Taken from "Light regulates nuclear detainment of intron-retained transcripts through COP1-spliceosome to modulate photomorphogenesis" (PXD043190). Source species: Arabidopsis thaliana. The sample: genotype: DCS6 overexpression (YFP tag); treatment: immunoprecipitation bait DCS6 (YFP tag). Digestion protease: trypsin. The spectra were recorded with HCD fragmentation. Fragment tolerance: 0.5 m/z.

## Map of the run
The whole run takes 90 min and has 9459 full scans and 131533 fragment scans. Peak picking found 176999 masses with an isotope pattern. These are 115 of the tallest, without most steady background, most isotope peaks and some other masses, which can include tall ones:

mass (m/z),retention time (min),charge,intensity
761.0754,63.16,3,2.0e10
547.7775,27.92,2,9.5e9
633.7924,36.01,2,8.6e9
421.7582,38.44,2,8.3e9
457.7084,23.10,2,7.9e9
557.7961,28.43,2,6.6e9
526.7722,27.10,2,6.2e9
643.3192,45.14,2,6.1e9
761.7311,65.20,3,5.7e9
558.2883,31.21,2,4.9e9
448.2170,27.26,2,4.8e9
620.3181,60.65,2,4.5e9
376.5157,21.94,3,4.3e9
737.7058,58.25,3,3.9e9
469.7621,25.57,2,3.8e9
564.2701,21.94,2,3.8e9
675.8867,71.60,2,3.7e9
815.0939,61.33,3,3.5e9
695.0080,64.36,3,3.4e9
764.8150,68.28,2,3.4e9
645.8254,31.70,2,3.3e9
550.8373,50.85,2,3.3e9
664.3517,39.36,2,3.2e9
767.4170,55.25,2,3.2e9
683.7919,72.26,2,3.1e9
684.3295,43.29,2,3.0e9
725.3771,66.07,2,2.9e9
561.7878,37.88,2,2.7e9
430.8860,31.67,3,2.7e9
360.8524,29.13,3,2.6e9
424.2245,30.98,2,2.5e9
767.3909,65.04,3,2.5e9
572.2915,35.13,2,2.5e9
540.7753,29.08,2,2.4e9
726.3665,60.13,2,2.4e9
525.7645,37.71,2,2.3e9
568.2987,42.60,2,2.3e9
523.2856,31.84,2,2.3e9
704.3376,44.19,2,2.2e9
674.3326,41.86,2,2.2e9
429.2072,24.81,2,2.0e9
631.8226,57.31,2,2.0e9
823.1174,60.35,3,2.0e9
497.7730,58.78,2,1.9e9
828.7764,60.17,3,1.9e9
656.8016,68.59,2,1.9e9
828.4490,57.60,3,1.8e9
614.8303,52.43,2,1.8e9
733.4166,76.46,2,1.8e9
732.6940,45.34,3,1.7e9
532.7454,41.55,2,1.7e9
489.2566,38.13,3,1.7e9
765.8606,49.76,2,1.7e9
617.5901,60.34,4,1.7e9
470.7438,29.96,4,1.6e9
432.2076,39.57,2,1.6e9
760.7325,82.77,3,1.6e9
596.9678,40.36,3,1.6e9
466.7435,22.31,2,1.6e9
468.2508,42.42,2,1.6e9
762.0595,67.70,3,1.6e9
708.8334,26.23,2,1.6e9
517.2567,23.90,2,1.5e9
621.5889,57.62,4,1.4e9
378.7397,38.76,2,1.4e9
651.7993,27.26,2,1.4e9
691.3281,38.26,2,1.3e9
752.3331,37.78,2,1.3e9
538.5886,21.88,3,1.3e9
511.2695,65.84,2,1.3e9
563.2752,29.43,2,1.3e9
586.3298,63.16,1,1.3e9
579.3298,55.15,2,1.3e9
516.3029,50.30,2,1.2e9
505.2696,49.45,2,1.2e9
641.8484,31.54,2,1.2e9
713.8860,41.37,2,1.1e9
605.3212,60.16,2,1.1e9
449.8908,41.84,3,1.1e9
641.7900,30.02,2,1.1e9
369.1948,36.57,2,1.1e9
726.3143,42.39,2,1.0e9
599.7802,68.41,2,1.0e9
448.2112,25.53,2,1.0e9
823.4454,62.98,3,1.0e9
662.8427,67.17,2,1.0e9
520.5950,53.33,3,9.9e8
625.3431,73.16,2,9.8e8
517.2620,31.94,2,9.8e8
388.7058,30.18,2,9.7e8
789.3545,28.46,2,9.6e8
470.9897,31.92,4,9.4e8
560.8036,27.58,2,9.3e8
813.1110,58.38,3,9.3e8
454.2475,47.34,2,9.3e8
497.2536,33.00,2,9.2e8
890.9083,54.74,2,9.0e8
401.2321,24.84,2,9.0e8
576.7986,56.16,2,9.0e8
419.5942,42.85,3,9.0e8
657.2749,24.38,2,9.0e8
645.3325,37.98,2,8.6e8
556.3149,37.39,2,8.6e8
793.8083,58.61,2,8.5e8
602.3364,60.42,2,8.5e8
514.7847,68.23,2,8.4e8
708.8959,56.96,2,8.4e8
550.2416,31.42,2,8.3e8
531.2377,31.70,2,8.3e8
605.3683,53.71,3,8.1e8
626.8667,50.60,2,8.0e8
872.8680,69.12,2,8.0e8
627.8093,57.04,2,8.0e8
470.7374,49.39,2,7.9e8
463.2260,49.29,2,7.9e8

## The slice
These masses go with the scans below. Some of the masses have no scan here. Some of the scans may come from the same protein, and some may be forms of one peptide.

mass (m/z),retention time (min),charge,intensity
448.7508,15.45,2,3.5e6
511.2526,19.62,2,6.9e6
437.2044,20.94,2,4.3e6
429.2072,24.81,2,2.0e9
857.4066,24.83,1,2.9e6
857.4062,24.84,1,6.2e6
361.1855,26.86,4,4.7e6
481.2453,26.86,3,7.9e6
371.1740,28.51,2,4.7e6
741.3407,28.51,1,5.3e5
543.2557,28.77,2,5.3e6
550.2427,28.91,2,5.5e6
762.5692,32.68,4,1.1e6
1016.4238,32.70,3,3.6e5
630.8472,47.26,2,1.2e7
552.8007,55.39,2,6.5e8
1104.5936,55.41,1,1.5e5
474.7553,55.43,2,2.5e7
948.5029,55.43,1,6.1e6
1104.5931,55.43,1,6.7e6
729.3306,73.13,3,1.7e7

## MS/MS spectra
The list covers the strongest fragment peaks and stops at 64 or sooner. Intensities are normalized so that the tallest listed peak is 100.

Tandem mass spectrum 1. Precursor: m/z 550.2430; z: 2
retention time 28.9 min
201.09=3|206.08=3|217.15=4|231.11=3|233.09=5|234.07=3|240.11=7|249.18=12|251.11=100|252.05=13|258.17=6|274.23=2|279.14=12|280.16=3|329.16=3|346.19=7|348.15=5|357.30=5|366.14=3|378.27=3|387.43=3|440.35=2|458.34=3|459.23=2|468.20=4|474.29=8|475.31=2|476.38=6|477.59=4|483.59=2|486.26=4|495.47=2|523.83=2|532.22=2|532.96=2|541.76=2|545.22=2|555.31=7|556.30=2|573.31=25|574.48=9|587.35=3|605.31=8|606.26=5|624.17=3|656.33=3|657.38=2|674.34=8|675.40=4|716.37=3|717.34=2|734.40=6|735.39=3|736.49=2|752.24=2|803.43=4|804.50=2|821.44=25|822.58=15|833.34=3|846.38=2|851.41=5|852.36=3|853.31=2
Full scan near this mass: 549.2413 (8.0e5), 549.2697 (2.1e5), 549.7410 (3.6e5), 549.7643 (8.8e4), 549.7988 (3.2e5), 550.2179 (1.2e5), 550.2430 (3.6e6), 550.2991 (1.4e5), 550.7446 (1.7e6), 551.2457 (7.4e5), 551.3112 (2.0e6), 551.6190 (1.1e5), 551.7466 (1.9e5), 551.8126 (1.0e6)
Possible peptides:
- DYSEEKVTE	very strong
Fragment annotation:
249.18  y2+
476.38  y4+
605.31  y5+
821.44  y7+
279.14  b2+
366.14  b3+
624.17  b5+
851.41  b7+
231.11  y2-H2O+
458.34  y4-H2O+
587.35  y5-H2O+
716.37  y6-H2O+
803.43  y7-H2O+
833.34  b7-H2O+
251.11  a2+
822.58  y7+ isotope
852.36  b7+ isotope

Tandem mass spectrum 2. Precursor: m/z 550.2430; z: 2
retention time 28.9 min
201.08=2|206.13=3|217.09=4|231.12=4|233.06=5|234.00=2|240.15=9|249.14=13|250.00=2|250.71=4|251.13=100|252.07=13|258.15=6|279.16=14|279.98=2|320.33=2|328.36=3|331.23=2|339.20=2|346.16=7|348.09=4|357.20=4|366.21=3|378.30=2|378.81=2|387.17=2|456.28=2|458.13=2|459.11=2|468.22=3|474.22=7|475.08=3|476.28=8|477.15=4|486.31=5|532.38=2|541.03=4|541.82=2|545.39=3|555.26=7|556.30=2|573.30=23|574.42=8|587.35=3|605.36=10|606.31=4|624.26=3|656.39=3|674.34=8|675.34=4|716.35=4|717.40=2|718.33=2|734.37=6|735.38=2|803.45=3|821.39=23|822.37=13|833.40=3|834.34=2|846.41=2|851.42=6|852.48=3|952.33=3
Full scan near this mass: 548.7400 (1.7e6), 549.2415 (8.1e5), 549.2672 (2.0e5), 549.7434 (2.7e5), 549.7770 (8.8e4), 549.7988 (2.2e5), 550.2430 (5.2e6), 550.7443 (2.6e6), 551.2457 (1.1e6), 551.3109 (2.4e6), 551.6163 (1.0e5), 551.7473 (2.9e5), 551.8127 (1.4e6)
Same precursor as scan 1 and at about the same time. The peaks in common include that scan's b2+, b3+, b5+, b7+, y2+, y4+, y5+ and y7+.
Possible peptides:
- DYSEEKVTE	very strong
Fragment annotation:
249.14  y2+
476.28  y4+
605.36  y5+
821.39  y7+
279.16  b2+
366.21  b3+
624.26  b5+
851.42  b7+
231.12  y2-H2O+
587.35  y5-H2O+
716.35  y6-H2O+
803.45  y7-H2O+
833.40  b7-H2O+
251.13  a2+
822.37  y7+ isotope
852.48  b7+ isotope

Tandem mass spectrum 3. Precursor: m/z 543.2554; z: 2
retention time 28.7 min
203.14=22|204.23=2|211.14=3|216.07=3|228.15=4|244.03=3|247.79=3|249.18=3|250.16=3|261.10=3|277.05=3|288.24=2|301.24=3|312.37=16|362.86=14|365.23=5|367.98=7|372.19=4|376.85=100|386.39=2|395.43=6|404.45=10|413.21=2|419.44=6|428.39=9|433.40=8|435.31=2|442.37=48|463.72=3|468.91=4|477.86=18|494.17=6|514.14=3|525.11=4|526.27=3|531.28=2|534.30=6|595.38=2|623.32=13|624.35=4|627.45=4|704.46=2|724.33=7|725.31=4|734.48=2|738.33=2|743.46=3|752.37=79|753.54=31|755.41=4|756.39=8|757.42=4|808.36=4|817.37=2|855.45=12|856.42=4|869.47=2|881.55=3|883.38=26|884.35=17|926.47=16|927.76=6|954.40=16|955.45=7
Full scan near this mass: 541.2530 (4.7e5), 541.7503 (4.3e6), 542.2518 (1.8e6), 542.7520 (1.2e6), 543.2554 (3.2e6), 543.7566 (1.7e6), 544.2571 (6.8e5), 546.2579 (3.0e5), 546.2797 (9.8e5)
Possible peptides:
- ARHEEEMAL	very strong
Fragment annotation:
203.14  y2+
228.15  b2+
365.23  b3+
494.17  b4+
623.32  b5+
312.37  b5++
752.37  b6+
376.85  b6++
883.38  b7+
442.37  b7++
954.40  b8+
477.86  b8++
211.14  b2-NH3+
724.33  a6+
855.45  a7+
926.47  a8+
624.35  b5+ isotope
753.54  b6+ isotope
884.35  b7+ isotope
955.45  b8+ isotope

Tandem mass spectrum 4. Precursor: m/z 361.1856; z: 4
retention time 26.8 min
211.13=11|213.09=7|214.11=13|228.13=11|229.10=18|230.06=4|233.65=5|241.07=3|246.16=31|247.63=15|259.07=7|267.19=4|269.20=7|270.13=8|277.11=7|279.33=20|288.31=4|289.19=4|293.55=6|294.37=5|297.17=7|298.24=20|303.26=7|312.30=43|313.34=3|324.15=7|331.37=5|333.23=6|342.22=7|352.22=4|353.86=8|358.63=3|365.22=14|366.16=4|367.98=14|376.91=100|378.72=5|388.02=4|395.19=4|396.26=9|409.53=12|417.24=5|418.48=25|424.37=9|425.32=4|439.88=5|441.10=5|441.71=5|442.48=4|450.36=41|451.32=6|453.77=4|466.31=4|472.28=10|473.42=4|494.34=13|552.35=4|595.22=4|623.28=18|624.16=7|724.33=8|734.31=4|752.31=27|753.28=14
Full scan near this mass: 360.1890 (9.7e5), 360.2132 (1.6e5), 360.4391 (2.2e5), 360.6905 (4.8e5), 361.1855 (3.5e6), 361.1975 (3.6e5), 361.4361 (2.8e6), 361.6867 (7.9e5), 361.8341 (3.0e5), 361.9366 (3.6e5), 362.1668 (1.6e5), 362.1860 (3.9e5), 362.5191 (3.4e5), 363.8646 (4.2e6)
Compared with scan 3, the neutral mass is about 356.22 Da heavier. Recurring here: scan 3's b2+, b3+, b4+, b5+, b5++, b6+ and b6++.
Possible peptides:
- ARHEEEM(ox)ALLAR	very strong
Fragment annotation:
246.16  y2+
472.28  y4+
228.13  b2+
365.22  b3+
494.34  b4+
247.63  b4++
623.28  b5+
312.30  b5++
752.31  b6+
376.91  b6++
450.36  b7++
229.10  y2-NH3+
342.22  y3-NH3+
211.13  b2-NH3+
734.31  b6-H2O+
366.16  b3+ isotope
473.42  y4+ isotope
624.16  b5+ isotope
753.28  b6+ isotope

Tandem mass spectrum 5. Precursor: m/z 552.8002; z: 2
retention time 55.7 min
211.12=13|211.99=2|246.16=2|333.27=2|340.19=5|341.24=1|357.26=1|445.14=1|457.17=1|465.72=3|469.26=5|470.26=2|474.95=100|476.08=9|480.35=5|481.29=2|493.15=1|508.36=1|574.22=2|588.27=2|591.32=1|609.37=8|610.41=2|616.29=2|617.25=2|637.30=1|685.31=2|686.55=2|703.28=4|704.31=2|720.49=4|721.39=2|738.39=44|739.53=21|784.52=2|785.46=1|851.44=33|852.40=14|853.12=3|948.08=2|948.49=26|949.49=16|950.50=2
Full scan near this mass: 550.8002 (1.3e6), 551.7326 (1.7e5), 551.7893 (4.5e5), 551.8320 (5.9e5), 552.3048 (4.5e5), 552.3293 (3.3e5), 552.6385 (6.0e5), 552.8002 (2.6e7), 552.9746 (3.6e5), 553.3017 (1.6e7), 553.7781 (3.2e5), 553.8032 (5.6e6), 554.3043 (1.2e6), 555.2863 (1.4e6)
Possible peptides:
- GVPLEEFSVK	very strong
Fragment annotation:
246.16  y2+
333.27  y3+
480.35  y4+
609.37  y5+
738.39  y6+
851.44  y7+
948.49  y8+
474.95  y8++
720.49  y6-H2O+
481.29  y4+ isotope
610.41  y5+ isotope
739.53  y6+ isotope
852.40  y7+ isotope
949.49  y8+ isotope

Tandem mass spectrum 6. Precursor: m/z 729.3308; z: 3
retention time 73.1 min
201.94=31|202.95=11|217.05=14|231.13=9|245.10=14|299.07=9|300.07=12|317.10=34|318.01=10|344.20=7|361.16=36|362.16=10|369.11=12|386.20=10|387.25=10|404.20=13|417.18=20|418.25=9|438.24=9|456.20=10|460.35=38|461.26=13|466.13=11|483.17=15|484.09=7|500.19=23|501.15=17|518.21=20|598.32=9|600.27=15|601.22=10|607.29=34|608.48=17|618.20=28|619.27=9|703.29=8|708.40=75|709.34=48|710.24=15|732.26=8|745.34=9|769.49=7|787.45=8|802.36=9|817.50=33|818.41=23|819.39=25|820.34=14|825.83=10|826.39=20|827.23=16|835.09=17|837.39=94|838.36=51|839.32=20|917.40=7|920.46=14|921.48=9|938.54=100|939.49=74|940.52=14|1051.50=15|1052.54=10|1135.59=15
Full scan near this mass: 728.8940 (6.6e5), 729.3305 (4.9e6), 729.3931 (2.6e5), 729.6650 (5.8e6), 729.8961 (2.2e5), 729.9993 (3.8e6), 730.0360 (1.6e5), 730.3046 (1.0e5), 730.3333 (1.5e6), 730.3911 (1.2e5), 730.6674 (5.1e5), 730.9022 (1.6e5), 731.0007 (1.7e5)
Possible peptides:
- SNDSNPFGDSNLTETFVWR	very strong
Fragment annotation:
361.16  y2+
460.35  y3+
607.29  y4+
708.40  y5+
837.39  y6+
938.54  y7+
1051.50  y8+
835.09  y14++
201.94  b2+
317.10  b3+
404.20  b4+
518.21  b5+
344.20  y2-NH3+
920.46  y7-H2O+
299.07  b3-H2O+
300.07  b3-NH3+
386.20  b4-H2O+
500.19  b5-H2O+
917.40  b9-NH3+
819.39  b8+ or y6-H2O+
362.16  y2+ isotope
461.26  y3+ isotope
608.48  y4+ isotope
838.36  y6+ isotope
939.49  y7+ isotope
1052.54  y8+ isotope

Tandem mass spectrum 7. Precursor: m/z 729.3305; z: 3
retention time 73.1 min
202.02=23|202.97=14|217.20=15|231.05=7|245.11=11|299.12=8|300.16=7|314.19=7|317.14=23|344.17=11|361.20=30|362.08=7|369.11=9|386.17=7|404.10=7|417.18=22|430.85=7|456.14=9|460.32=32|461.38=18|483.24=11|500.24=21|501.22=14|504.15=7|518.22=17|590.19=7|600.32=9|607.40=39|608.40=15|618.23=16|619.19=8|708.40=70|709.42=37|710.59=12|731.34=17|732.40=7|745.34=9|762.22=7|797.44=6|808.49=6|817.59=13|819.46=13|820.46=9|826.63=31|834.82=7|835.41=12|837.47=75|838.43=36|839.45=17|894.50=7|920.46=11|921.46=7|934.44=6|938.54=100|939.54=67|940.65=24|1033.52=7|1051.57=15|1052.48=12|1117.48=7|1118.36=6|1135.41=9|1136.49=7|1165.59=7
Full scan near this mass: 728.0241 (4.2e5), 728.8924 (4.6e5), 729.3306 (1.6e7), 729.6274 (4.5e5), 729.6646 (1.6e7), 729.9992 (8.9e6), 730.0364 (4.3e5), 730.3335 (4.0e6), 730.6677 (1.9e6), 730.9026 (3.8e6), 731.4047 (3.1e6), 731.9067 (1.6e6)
The same precursor as scan 6 and at about the same time. Recurring here: that scan's y2+, y3+, y4+, y5+, y6+, y7+, y8+ and y14++.
Possible peptides:
- SNDSNPFGDSNLTETFVWR	very strong
Fragment annotation:
361.20  y2+
460.32  y3+
607.40  y4+
708.40  y5+
837.47  y6+
938.54  y7+
1051.57  y8+
1165.59  y9+
834.82  y14++
202.02  b2+
317.14  b3+
404.10  b4+
518.22  b5+
762.22  b7+
934.44  b9+
1135.41  b11+
344.17  y2-NH3+
920.46  y7-H2O+
1033.52  y8-H2O+
299.12  b3-H2O+
386.17  b4-H2O+
500.24  b5-H2O+
745.34  b7-NH3+
1117.48  b11-H2O+
819.46  y6-H2O+ or b8+
362.08  y2+ isotope
608.40  y4+ isotope
709.42  y5+ isotope
838.43  y6+ isotope
939.54  y7+ isotope
1052.48  y8+ isotope
1118.36  b11-H2O+ isotope
1136.49  b11+ isotope

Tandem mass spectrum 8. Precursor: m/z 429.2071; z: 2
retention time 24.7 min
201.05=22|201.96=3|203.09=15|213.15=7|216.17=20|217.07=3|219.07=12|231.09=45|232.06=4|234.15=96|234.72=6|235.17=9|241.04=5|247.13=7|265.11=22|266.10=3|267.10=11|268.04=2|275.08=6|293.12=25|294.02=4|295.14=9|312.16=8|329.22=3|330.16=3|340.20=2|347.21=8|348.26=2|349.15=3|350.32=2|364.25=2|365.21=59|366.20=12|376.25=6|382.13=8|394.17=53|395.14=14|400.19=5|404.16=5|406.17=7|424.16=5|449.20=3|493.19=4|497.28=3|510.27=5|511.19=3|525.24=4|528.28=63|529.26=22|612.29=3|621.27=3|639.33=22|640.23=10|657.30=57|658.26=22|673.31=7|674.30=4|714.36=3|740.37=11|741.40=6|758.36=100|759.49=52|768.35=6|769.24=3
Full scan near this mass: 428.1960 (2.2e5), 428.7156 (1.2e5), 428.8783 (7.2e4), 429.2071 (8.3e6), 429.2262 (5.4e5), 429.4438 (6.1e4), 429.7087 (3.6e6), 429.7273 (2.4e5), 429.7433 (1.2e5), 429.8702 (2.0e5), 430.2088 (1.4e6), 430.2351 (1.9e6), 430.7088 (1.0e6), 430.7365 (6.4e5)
Possible peptides:
- VTEYMSK	very strong
Fragment annotation:
234.15  y2+
365.21  y3+
528.28  y4+
265.11  y4++
657.30  y5+
758.36  y6+
201.05  b2+
330.16  b3+
493.19  b4+
216.17  y2-H2O+
347.21  y3-H2O+
510.27  y4-H2O+
639.33  y5-H2O+
740.37  y6-H2O+
312.16  b3-H2O+
366.20  y3+ isotope
529.26  y4+ isotope
658.26  y5+ isotope
759.49  y6+ isotope

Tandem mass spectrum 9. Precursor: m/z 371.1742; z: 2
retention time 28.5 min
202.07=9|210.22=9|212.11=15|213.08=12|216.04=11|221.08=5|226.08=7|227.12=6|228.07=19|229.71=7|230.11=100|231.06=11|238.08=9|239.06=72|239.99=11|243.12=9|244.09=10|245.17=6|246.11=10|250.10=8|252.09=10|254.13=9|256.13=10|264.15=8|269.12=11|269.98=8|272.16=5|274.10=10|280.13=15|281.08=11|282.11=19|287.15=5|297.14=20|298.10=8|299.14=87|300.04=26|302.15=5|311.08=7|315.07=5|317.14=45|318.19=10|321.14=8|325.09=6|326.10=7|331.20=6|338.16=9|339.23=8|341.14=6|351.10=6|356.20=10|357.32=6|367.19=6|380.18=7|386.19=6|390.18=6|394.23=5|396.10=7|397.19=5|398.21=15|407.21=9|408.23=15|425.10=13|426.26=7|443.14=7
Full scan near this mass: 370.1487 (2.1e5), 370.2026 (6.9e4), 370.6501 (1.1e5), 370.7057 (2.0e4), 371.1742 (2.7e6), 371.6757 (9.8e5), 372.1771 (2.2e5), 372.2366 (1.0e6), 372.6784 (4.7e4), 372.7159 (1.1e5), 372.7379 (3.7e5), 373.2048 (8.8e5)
Possible peptides:
- TQSVSGY	strong
Fragment annotation:
239.06  y2+
326.10  y3+
425.10  y4+
230.11  b2+
317.14  b3+
212.11  b2-H2O+
299.14  b3-H2O+
398.21  b4-H2O+
202.07  a2+

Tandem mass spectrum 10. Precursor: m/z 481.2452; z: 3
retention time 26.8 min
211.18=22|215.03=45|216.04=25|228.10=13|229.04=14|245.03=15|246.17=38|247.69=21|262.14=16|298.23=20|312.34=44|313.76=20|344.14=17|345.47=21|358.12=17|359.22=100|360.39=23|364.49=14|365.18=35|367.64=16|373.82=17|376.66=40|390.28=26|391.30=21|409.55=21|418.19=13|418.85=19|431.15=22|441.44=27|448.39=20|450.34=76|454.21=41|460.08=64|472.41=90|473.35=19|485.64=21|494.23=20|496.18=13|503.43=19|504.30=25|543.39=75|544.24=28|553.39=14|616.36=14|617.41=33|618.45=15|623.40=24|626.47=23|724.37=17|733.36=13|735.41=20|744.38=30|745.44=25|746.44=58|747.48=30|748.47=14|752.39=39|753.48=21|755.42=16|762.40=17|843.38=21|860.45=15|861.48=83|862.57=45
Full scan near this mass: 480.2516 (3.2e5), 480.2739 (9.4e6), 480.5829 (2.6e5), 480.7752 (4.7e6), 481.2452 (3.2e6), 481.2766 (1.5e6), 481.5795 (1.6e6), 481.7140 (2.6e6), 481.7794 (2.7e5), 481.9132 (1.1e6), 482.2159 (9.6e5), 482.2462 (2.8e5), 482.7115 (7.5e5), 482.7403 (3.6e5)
Same neutral mass as scan 4, at another charge and at about the same time. The peaks in common include that scan's b4++, b5+, b5++, b6+, b6++, b7++, y2+ and y4+.
Possible peptides:
- ARHEEEM(ox)ALLAR	very strong
Fragment annotation:
246.17  y2+
359.22  y3+
472.41  y4+
543.39  y5+
365.18  b3+
494.23  b4+
247.69  b4++
623.40  b5+
312.34  b5++
752.39  b6+
376.66  b6++
450.34  b7++
485.64  b8++
211.18  b2-NH3+
228.10  b2+ or y2-H2O+
360.39  y3+ isotope
473.35  y4+ isotope
544.24  y5+ isotope
753.48  b6+ isotope

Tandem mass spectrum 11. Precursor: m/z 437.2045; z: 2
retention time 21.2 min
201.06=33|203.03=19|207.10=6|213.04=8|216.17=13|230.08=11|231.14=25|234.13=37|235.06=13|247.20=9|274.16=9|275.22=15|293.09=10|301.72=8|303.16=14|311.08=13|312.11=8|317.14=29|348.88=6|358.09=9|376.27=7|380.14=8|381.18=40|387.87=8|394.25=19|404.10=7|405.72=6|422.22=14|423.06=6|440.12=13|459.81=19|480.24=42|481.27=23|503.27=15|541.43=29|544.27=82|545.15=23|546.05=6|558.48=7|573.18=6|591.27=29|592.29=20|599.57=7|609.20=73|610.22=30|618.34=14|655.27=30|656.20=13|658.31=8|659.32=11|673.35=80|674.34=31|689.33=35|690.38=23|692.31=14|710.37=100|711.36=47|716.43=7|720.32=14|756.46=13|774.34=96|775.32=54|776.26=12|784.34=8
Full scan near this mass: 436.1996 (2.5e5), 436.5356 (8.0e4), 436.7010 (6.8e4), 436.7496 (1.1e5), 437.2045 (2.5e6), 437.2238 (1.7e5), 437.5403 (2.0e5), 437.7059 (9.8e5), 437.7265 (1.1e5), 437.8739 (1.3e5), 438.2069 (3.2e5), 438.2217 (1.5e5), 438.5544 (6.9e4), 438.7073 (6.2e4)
Against scan 8, the neutral mass is about 15.99 Da heavier. Shared peaks include scan 8's b2+ and y2+. Moved by the same mass: scan 8's y3+ to 381.18, y4+ to 544.27, y5+ to 673.35, y6+ to 774.34.
Possible peptides:
- VTEYM(ox)SK	very strong
Fragment annotation:
234.13  y2+
381.18  y3+
544.27  y4+
673.35  y5+
774.34  y6+
387.87  y6++
201.06  b2+
216.17  y2-H2O+
545.15  y4+ isotope
674.34  y5+ isotope
775.32  y6+ isotope

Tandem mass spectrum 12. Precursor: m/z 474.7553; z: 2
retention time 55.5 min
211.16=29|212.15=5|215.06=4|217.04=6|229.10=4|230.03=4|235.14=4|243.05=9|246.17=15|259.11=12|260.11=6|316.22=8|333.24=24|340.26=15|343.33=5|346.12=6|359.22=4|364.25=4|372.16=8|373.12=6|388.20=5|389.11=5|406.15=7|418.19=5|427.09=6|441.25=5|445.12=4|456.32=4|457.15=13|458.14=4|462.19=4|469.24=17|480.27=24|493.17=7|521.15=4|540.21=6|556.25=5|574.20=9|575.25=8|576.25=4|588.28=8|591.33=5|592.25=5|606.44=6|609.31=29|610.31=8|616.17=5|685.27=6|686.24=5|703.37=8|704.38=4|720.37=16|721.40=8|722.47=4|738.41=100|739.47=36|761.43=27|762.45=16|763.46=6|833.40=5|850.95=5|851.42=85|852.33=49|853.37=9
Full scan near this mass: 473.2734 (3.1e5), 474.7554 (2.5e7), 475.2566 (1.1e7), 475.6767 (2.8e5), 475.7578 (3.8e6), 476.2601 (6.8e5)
Against scan 5, this peptide measures about 156.09 Da lighter. Recurring here: scan 5's y2+, y3+, y4+, y5+, y6+ and y7+.
Possible peptides:
- PLEEFSVK	very strong
Fragment annotation:
246.17  y2+
333.24  y3+
480.27  y4+
609.31  y5+
738.41  y6+
851.42  y7+
211.16  b2+
340.26  b3+
469.24  b4+
703.37  b6+
316.22  y3-NH3+
462.19  y4-H2O+
591.33  y5-H2O+
720.37  y6-H2O+
833.40  y7-H2O+
685.27  b6-H2O+
441.25  a4+
588.28  a5+
610.31  y5+ isotope
704.38  b6+ isotope
739.47  y6+ isotope
852.33  y7+ isotope

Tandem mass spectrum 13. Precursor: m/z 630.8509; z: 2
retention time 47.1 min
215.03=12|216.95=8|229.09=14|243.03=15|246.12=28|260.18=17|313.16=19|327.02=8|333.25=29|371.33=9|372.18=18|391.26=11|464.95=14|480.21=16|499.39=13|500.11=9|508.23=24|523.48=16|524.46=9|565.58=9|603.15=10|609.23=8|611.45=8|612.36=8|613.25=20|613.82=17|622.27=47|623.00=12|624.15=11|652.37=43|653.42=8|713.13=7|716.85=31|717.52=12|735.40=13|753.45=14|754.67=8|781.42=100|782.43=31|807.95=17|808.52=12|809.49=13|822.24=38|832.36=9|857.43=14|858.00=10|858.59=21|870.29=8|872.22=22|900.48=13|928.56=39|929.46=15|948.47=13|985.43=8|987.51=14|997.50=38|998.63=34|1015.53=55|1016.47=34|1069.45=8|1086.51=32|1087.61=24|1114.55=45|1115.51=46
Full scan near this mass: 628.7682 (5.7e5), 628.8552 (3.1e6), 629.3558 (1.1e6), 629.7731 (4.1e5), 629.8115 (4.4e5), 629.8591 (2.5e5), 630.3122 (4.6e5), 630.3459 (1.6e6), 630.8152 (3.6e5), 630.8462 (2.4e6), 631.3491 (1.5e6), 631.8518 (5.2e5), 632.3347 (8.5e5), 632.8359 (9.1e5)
Relative to scan 5, the neutral mass is about 156.10 Da heavier. The peaks in common include scan 5's y2+, y3+, y4+, y5+ and y8+.
Possible peptides:
- RGVPLEEFSVK	very strong
Fragment annotation:
246.12  y2+
333.25  y3+
480.21  y4+
609.23  y5+
948.47  y8+
313.16  b3+
652.37  b6+
327.02  b6++
781.42  b7+
928.56  b8+
1015.53  b9+
1114.55  b10+
997.50  b9-H2O+
753.45  a7+
900.48  a8+
987.51  a9+
622.27  parent-H2O++
653.42  b6+ isotope
782.43  b7+ isotope
929.46  b8+ isotope
1016.47  b9+ isotope

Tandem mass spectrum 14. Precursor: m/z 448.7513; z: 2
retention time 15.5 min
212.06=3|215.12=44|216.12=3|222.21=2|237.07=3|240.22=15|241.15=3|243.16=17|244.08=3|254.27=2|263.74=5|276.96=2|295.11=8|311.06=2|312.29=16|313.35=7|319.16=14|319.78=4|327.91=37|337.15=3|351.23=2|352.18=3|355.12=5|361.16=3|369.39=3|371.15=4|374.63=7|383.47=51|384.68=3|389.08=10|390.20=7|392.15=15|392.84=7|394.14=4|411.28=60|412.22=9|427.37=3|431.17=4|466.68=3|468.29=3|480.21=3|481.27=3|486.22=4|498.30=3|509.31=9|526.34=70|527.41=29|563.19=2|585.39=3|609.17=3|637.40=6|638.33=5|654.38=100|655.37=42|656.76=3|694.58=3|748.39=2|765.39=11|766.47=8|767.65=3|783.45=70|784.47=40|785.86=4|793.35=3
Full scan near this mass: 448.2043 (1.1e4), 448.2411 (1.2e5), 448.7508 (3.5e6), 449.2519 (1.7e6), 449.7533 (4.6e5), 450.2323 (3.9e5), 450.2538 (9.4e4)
Possible peptides:
- IEKDVHR	very strong
Fragment annotation:
312.29  y2+
411.28  y3+
526.34  y4+
654.38  y5+
327.91  y5++
783.45  y6+
392.15  y6++
243.16  b2+
486.22  b4+
585.39  b5+
509.31  y4-NH3+
637.40  y5-NH3+
765.39  y6-H2O+
468.29  b4-H2O+
215.12  a2+
412.22  y3+ isotope
527.41  y4+ isotope
655.37  y5+ isotope
784.47  y6+ isotope

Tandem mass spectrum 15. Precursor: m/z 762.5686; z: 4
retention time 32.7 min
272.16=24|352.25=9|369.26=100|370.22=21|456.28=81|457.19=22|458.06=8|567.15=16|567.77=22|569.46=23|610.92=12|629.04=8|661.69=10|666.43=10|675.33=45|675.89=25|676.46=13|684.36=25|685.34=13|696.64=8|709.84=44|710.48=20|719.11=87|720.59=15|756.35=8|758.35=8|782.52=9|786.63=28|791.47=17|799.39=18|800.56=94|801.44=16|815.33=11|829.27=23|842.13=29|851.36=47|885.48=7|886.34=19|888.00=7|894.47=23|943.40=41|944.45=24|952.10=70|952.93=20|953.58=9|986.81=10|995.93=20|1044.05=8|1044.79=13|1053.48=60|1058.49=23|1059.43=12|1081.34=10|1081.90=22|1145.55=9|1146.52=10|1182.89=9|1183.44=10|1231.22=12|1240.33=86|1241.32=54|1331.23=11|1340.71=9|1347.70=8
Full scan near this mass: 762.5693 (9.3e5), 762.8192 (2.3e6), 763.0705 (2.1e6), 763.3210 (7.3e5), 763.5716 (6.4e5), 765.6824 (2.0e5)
Possible peptides:
- RRDESESGSESESYTSDSDGSDDLSPPR	very strong
Fragment annotation:
272.16  y2+
369.26  y3+
456.28  y4+
569.46  y5+
684.36  y6+
799.39  y7+
943.40  y9+
1058.49  y10+
1145.55  y11+
1347.70  y13+
610.92  b11++
675.33  b12++
719.11  b13++
800.56  b14++
894.47  b16++
952.10  b17++
1081.90  b20++
1240.33  b23++
352.25  y3-NH3+
756.35  b6-NH3+
791.47  b14-H2O++
885.48  b16-H2O++
629.04  b17-H2O+++
1044.05  b19-H2O++
1331.23  b25-H2O++
758.35  parent-H2O++++
370.22  y3+ isotope
457.19  y4+ isotope
685.34  y6+ isotope
944.45  y9+ isotope
1059.43  y10+ isotope

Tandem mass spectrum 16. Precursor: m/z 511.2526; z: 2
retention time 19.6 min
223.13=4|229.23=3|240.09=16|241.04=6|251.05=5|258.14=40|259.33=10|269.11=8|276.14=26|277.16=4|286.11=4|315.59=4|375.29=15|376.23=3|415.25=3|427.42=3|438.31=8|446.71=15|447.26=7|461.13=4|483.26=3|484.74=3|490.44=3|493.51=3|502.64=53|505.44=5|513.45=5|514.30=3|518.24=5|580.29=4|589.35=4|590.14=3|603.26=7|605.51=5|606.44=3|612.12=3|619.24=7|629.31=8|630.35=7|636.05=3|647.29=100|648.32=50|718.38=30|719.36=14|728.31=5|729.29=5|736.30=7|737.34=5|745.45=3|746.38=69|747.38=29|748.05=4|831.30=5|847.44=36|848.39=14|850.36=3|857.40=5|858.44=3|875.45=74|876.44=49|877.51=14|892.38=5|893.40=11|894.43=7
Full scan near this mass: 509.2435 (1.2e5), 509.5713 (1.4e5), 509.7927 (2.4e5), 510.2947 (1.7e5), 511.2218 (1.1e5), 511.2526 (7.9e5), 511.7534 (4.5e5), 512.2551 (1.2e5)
Possible peptides:
- ERMTEVEK	very strong
Fragment annotation:
276.14  y2+
375.29  y3+
736.30  y6+
446.71  y7++
286.11  b2+
518.24  b4+
647.29  b5+
746.38  b6+
875.45  b7+
269.11  b2-NH3+
629.31  b5-H2O+
728.31  b6-H2O+
857.40  b7-H2O+
258.14  a2+
718.38  y6-H2O+ or a6+
502.64  parent-H2O++
376.23  y3+ isotope
648.32  b5+ isotope
747.38  b6+ isotope
876.44  b7+ isotope

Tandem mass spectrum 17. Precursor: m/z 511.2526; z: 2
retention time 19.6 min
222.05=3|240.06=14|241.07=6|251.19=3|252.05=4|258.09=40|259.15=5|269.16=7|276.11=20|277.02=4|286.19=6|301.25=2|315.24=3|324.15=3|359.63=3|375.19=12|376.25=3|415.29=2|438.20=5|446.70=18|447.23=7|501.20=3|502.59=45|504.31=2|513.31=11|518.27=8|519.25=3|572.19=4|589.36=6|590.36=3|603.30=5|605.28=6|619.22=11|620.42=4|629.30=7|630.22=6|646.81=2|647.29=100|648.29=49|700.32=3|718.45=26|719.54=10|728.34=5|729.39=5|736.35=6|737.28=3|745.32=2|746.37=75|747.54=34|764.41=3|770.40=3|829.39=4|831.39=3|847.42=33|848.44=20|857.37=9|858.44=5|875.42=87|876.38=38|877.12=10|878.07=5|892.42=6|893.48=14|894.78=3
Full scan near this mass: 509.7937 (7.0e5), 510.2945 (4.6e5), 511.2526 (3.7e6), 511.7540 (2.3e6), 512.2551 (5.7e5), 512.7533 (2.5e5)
Same precursor as scan 16 and at about the same time. Shared peaks include scan 16's b4+, b5+, b6+, b7+, y2+, y3+, y6+ and y7++.
Possible peptides:
- ERMTEVEK	very strong
Fragment annotation:
276.11  y2+
375.19  y3+
504.31  y4+
605.28  y5+
736.35  y6+
892.42  y7+
446.70  y7++
286.19  b2+
518.27  b4+
647.29  b5+
746.37  b6+
875.42  b7+
269.16  b2-NH3+
501.20  b4-NH3+
629.30  b5-H2O+
728.34  b6-H2O+
857.37  b7-H2O+
258.09  a2+
718.45  y6-H2O+ or a6+
502.59  parent-H2O++
376.25  y3+ isotope
519.25  b4+ isotope
648.29  b5+ isotope
737.28  y6+ isotope
747.54  b6+ isotope
876.38  b7+ isotope

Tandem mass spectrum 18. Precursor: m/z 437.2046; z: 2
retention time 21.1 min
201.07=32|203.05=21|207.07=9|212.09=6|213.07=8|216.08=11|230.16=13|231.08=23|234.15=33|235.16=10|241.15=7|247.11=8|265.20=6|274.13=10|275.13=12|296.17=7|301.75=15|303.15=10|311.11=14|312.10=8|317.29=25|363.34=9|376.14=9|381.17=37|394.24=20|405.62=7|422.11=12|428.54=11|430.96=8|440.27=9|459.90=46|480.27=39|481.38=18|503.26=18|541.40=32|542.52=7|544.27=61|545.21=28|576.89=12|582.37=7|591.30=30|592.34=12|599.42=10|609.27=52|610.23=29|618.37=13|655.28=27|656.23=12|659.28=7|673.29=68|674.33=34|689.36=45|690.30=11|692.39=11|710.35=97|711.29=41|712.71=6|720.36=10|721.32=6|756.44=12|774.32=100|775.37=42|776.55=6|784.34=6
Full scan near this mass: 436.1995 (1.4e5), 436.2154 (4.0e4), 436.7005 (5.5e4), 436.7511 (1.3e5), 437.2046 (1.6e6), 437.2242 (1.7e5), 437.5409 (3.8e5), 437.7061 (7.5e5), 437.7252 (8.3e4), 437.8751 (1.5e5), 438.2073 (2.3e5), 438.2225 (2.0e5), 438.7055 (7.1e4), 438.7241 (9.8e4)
Same precursor as scan 11 and at about the same time. Shared peaks include scan 11's b2+, y2+, y3+, y4+, y5+ and y6+.
Possible peptides:
- VTEYM(ox)SK	very strong
Fragment annotation:
234.15  y2+
381.17  y3+
544.27  y4+
673.29  y5+
774.32  y6+
201.07  b2+
216.08  y2-H2O+
655.28  y5-H2O+
545.21  y4+ isotope
674.33  y5+ isotope
775.37  y6+ isotope

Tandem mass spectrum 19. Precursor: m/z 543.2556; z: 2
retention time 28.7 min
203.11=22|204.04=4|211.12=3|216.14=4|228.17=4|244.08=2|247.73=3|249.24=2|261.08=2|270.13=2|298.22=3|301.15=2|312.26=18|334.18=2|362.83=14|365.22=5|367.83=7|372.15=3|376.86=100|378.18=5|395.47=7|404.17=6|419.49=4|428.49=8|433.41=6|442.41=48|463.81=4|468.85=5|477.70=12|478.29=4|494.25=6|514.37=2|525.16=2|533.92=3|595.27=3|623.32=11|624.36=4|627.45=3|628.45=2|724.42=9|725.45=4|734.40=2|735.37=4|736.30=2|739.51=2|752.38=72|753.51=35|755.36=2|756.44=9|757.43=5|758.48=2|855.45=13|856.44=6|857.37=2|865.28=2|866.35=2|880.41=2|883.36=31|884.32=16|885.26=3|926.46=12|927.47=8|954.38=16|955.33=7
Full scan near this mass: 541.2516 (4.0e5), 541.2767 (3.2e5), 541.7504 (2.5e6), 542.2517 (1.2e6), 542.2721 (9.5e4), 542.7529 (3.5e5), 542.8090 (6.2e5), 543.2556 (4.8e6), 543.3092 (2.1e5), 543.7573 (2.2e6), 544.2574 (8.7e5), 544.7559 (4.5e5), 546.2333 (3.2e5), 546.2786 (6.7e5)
The same precursor as scan 3 and at about the same time. Shared peaks include that scan's b5++, b6+, b6++, b7+, b7++, b8+, b8++ and y2+.
Possible peptides:
- ARHEEEMAL	very strong
Fragment annotation:
203.11  y2+
334.18  y3+
228.17  b2+
365.22  b3+
494.25  b4+
623.32  b5+
312.26  b5++
752.38  b6+
376.86  b6++
883.36  b7+
442.41  b7++
954.38  b8+
477.70  b8++
211.12  b2-NH3+
734.40  b6-H2O+
735.37  b6-NH3+
866.35  b7-NH3+
595.27  a5+
724.42  a6+
855.45  a7+
926.46  a8+
624.36  b5+ isotope
736.30  b6-NH3+ isotope
753.51  b6+ isotope
884.32  b7+ isotope
955.33  b8+ isotope

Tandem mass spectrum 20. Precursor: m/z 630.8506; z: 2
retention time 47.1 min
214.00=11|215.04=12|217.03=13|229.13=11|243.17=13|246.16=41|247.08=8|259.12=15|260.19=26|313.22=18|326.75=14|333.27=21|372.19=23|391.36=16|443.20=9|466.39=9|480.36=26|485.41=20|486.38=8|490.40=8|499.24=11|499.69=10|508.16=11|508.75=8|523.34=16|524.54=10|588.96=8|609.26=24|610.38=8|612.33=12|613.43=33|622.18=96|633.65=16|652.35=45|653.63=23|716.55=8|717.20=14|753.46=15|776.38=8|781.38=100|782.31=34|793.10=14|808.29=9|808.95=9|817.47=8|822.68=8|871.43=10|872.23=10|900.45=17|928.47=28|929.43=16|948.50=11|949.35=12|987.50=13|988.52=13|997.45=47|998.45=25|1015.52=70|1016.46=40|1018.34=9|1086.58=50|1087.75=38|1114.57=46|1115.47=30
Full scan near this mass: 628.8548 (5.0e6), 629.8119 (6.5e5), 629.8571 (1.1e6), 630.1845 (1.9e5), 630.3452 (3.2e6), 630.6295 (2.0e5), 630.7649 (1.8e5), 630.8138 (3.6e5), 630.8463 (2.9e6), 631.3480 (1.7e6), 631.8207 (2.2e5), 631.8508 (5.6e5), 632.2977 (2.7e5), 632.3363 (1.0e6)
The same precursor as scan 13 and at about the same time. The peaks in common include scan 13's b8+, b9+, b10+, y2+, y3+, y4+, y5+ and y8+.
Possible peptides:
- RGVPLEEFSVK	very strong
Fragment annotation:
246.16  y2+
333.27  y3+
480.36  y4+
609.26  y5+
948.50  y8+
214.00  b2+
313.22  b3+
523.34  b5+
652.35  b6+
781.38  b7+
391.36  b7++
928.47  b8+
1015.52  b9+
1114.57  b10+
229.13  y2-NH3+
997.45  b9-H2O+
753.46  a7+
900.45  a8+
987.50  a9+
622.18  parent-H2O++
610.38  y5+ isotope
782.31  b7+ isotope
929.43  b8+ isotope
1016.46  b9+ isotope
1115.47  b10+ isotope

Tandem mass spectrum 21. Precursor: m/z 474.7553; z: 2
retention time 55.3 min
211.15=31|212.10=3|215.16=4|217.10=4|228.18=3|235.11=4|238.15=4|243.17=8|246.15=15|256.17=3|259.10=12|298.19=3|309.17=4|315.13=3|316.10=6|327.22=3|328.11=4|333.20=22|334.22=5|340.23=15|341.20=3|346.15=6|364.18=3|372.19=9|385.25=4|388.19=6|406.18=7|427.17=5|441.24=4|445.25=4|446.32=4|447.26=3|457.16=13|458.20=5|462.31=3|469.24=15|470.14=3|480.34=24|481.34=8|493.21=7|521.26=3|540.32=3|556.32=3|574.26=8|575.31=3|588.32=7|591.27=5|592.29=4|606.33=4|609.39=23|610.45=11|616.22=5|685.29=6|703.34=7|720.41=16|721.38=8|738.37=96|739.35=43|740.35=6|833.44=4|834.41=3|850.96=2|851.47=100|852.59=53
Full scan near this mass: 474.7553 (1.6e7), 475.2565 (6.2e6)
The same precursor as scan 12 and at about the same time. The peaks in common include scan 12's b4+, b6+, y2+, y3+, y4+, y5+, y6+ and y7+.
Possible peptides:
- PLEEFSVK	very strong
Fragment annotation:
246.15  y2+
333.20  y3+
480.34  y4+
609.39  y5+
738.37  y6+
851.47  y7+
211.15  b2+
340.23  b3+
469.24  b4+
616.22  b5+
703.34  b6+
228.18  y2-H2O+
462.31  y4-H2O+
591.27  y5-H2O+
720.41  y6-H2O+
833.44  y7-H2O+
685.29  b6-H2O+
441.24  a4+
588.32  a5+
470.14  b4+ isotope
481.34  y4+ isotope
610.45  y5+ isotope
739.35  y6+ isotope
852.59  y7+ isotope

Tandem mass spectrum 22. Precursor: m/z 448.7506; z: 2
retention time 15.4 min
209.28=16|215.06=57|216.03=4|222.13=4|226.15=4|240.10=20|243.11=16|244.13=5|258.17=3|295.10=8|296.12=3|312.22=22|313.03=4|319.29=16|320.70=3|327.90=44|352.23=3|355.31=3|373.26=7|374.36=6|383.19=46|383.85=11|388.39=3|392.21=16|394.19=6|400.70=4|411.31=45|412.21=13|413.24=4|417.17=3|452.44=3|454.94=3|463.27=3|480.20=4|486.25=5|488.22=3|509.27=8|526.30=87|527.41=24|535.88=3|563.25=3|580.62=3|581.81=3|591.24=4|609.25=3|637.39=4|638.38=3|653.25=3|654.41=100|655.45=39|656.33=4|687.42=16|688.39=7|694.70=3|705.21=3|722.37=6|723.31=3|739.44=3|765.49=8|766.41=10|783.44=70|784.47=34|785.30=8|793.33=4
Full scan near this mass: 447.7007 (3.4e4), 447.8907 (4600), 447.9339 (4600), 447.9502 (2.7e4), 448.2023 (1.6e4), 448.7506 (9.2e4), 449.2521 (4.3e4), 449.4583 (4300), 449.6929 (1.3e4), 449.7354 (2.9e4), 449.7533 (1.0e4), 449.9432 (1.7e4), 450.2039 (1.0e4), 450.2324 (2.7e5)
Same precursor as scan 14 and at about the same time. Shared peaks include scan 14's b4+, y2+, y3+, y4+, y5+, y5++, y6+ and y6++.
Possible peptides:
- IEKDVHR	very strong
Fragment annotation:
312.22  y2+
411.31  y3+
526.30  y4+
654.41  y5+
327.90  y5++
783.44  y6+
392.21  y6++
243.11  b2+
486.25  b4+
722.37  b6+
509.27  y4-NH3+
637.39  y5-NH3+
765.49  y6-H2O+
766.41  y6-NH3+
215.06  a2+
412.21  y3+ isotope
527.41  y4+ isotope
655.45  y5+ isotope
723.31  b6+ isotope
784.47  y6+ isotope

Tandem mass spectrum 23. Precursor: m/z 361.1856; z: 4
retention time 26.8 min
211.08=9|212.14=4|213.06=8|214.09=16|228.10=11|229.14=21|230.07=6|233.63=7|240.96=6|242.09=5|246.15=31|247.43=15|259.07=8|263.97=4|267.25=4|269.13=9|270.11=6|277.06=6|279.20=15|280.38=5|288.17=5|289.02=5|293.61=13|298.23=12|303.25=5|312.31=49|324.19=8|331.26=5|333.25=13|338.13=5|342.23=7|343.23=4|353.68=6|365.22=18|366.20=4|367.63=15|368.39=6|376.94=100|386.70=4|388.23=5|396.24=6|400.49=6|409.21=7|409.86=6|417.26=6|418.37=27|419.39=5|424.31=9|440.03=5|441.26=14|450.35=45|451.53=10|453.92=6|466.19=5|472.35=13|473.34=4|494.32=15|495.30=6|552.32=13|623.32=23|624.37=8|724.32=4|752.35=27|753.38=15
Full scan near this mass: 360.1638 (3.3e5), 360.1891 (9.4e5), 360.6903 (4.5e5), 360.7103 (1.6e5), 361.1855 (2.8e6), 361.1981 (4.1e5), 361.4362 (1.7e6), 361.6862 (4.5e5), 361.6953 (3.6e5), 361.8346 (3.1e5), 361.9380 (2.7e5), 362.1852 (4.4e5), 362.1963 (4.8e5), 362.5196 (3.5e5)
The same precursor as scan 4 and at about the same time. Shared peaks include scan 4's b4+, b5+, b5++, b6+, b6++, b7++, y2+ and y4+.
Possible peptides:
- ARHEEEM(ox)ALLAR	very strong
Fragment annotation:
246.15  y2+
472.35  y4+
365.22  b3+
494.32  b4+
623.32  b5+
312.31  b5++
752.35  b6+
376.94  b6++
450.35  b7++
229.14  y2-NH3+
342.23  y3-NH3+
441.26  b7-H2O++
228.10  b2+ or y2-H2O+
366.20  b3+ isotope
473.34  y4+ isotope
495.30  b4+ isotope
624.37  b5+ isotope
753.38  b6+ isotope

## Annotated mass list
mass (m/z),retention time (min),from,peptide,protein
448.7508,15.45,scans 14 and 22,IEKDVHR,CTN
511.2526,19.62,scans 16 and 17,ERMTEVEK,CTN
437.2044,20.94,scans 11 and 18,VTEYM(ox)SK,CTN
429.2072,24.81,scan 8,VTEYMSK,CTN
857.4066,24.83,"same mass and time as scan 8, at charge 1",VTEYMSK,CTN
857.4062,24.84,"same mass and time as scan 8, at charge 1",VTEYMSK,CTN
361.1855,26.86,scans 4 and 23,ARHEEEM(ox)ALLAR,CTN
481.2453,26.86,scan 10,ARHEEEM(ox)ALLAR,CTN
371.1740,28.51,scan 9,TQSVSGY,CTN
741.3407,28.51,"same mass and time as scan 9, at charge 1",TQSVSGY,CTN
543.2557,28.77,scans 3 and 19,ARHEEEMAL,CTN
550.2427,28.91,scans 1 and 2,DYSEEKVTE,CTN
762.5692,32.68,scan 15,RRDESESGSESESYTSDSDGSDDLSPPR,CTN
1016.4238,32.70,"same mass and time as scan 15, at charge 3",RRDESESGSESESYTSDSDGSDDLSPPR,CTN
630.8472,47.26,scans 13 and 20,RGVPLEEFSVK,CTN
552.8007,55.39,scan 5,GVPLEEFSVK,CTN
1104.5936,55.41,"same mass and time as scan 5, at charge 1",GVPLEEFSVK,CTN
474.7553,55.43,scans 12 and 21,PLEEFSVK,CTN
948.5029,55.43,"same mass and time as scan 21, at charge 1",PLEEFSVK,CTN
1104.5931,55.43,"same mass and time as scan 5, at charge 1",GVPLEEFSVK,CTN
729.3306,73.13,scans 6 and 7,SNDSNPFGDSNLTETFVWR,CTN

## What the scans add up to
- Scans 1, 2, 3, 4, 5, 6, 7, 8, 9, 10, 11, 12, 13, 14, 15, 16, 17, 18, 19, 20, 21, 22 and 23: 12 peptides of Splicing factor Cactin (CTN, F4I2J8). These scans cover residues 18-45, 84-96, 111-136, 139-155, 163-170 and 183-194 of its 716 residues.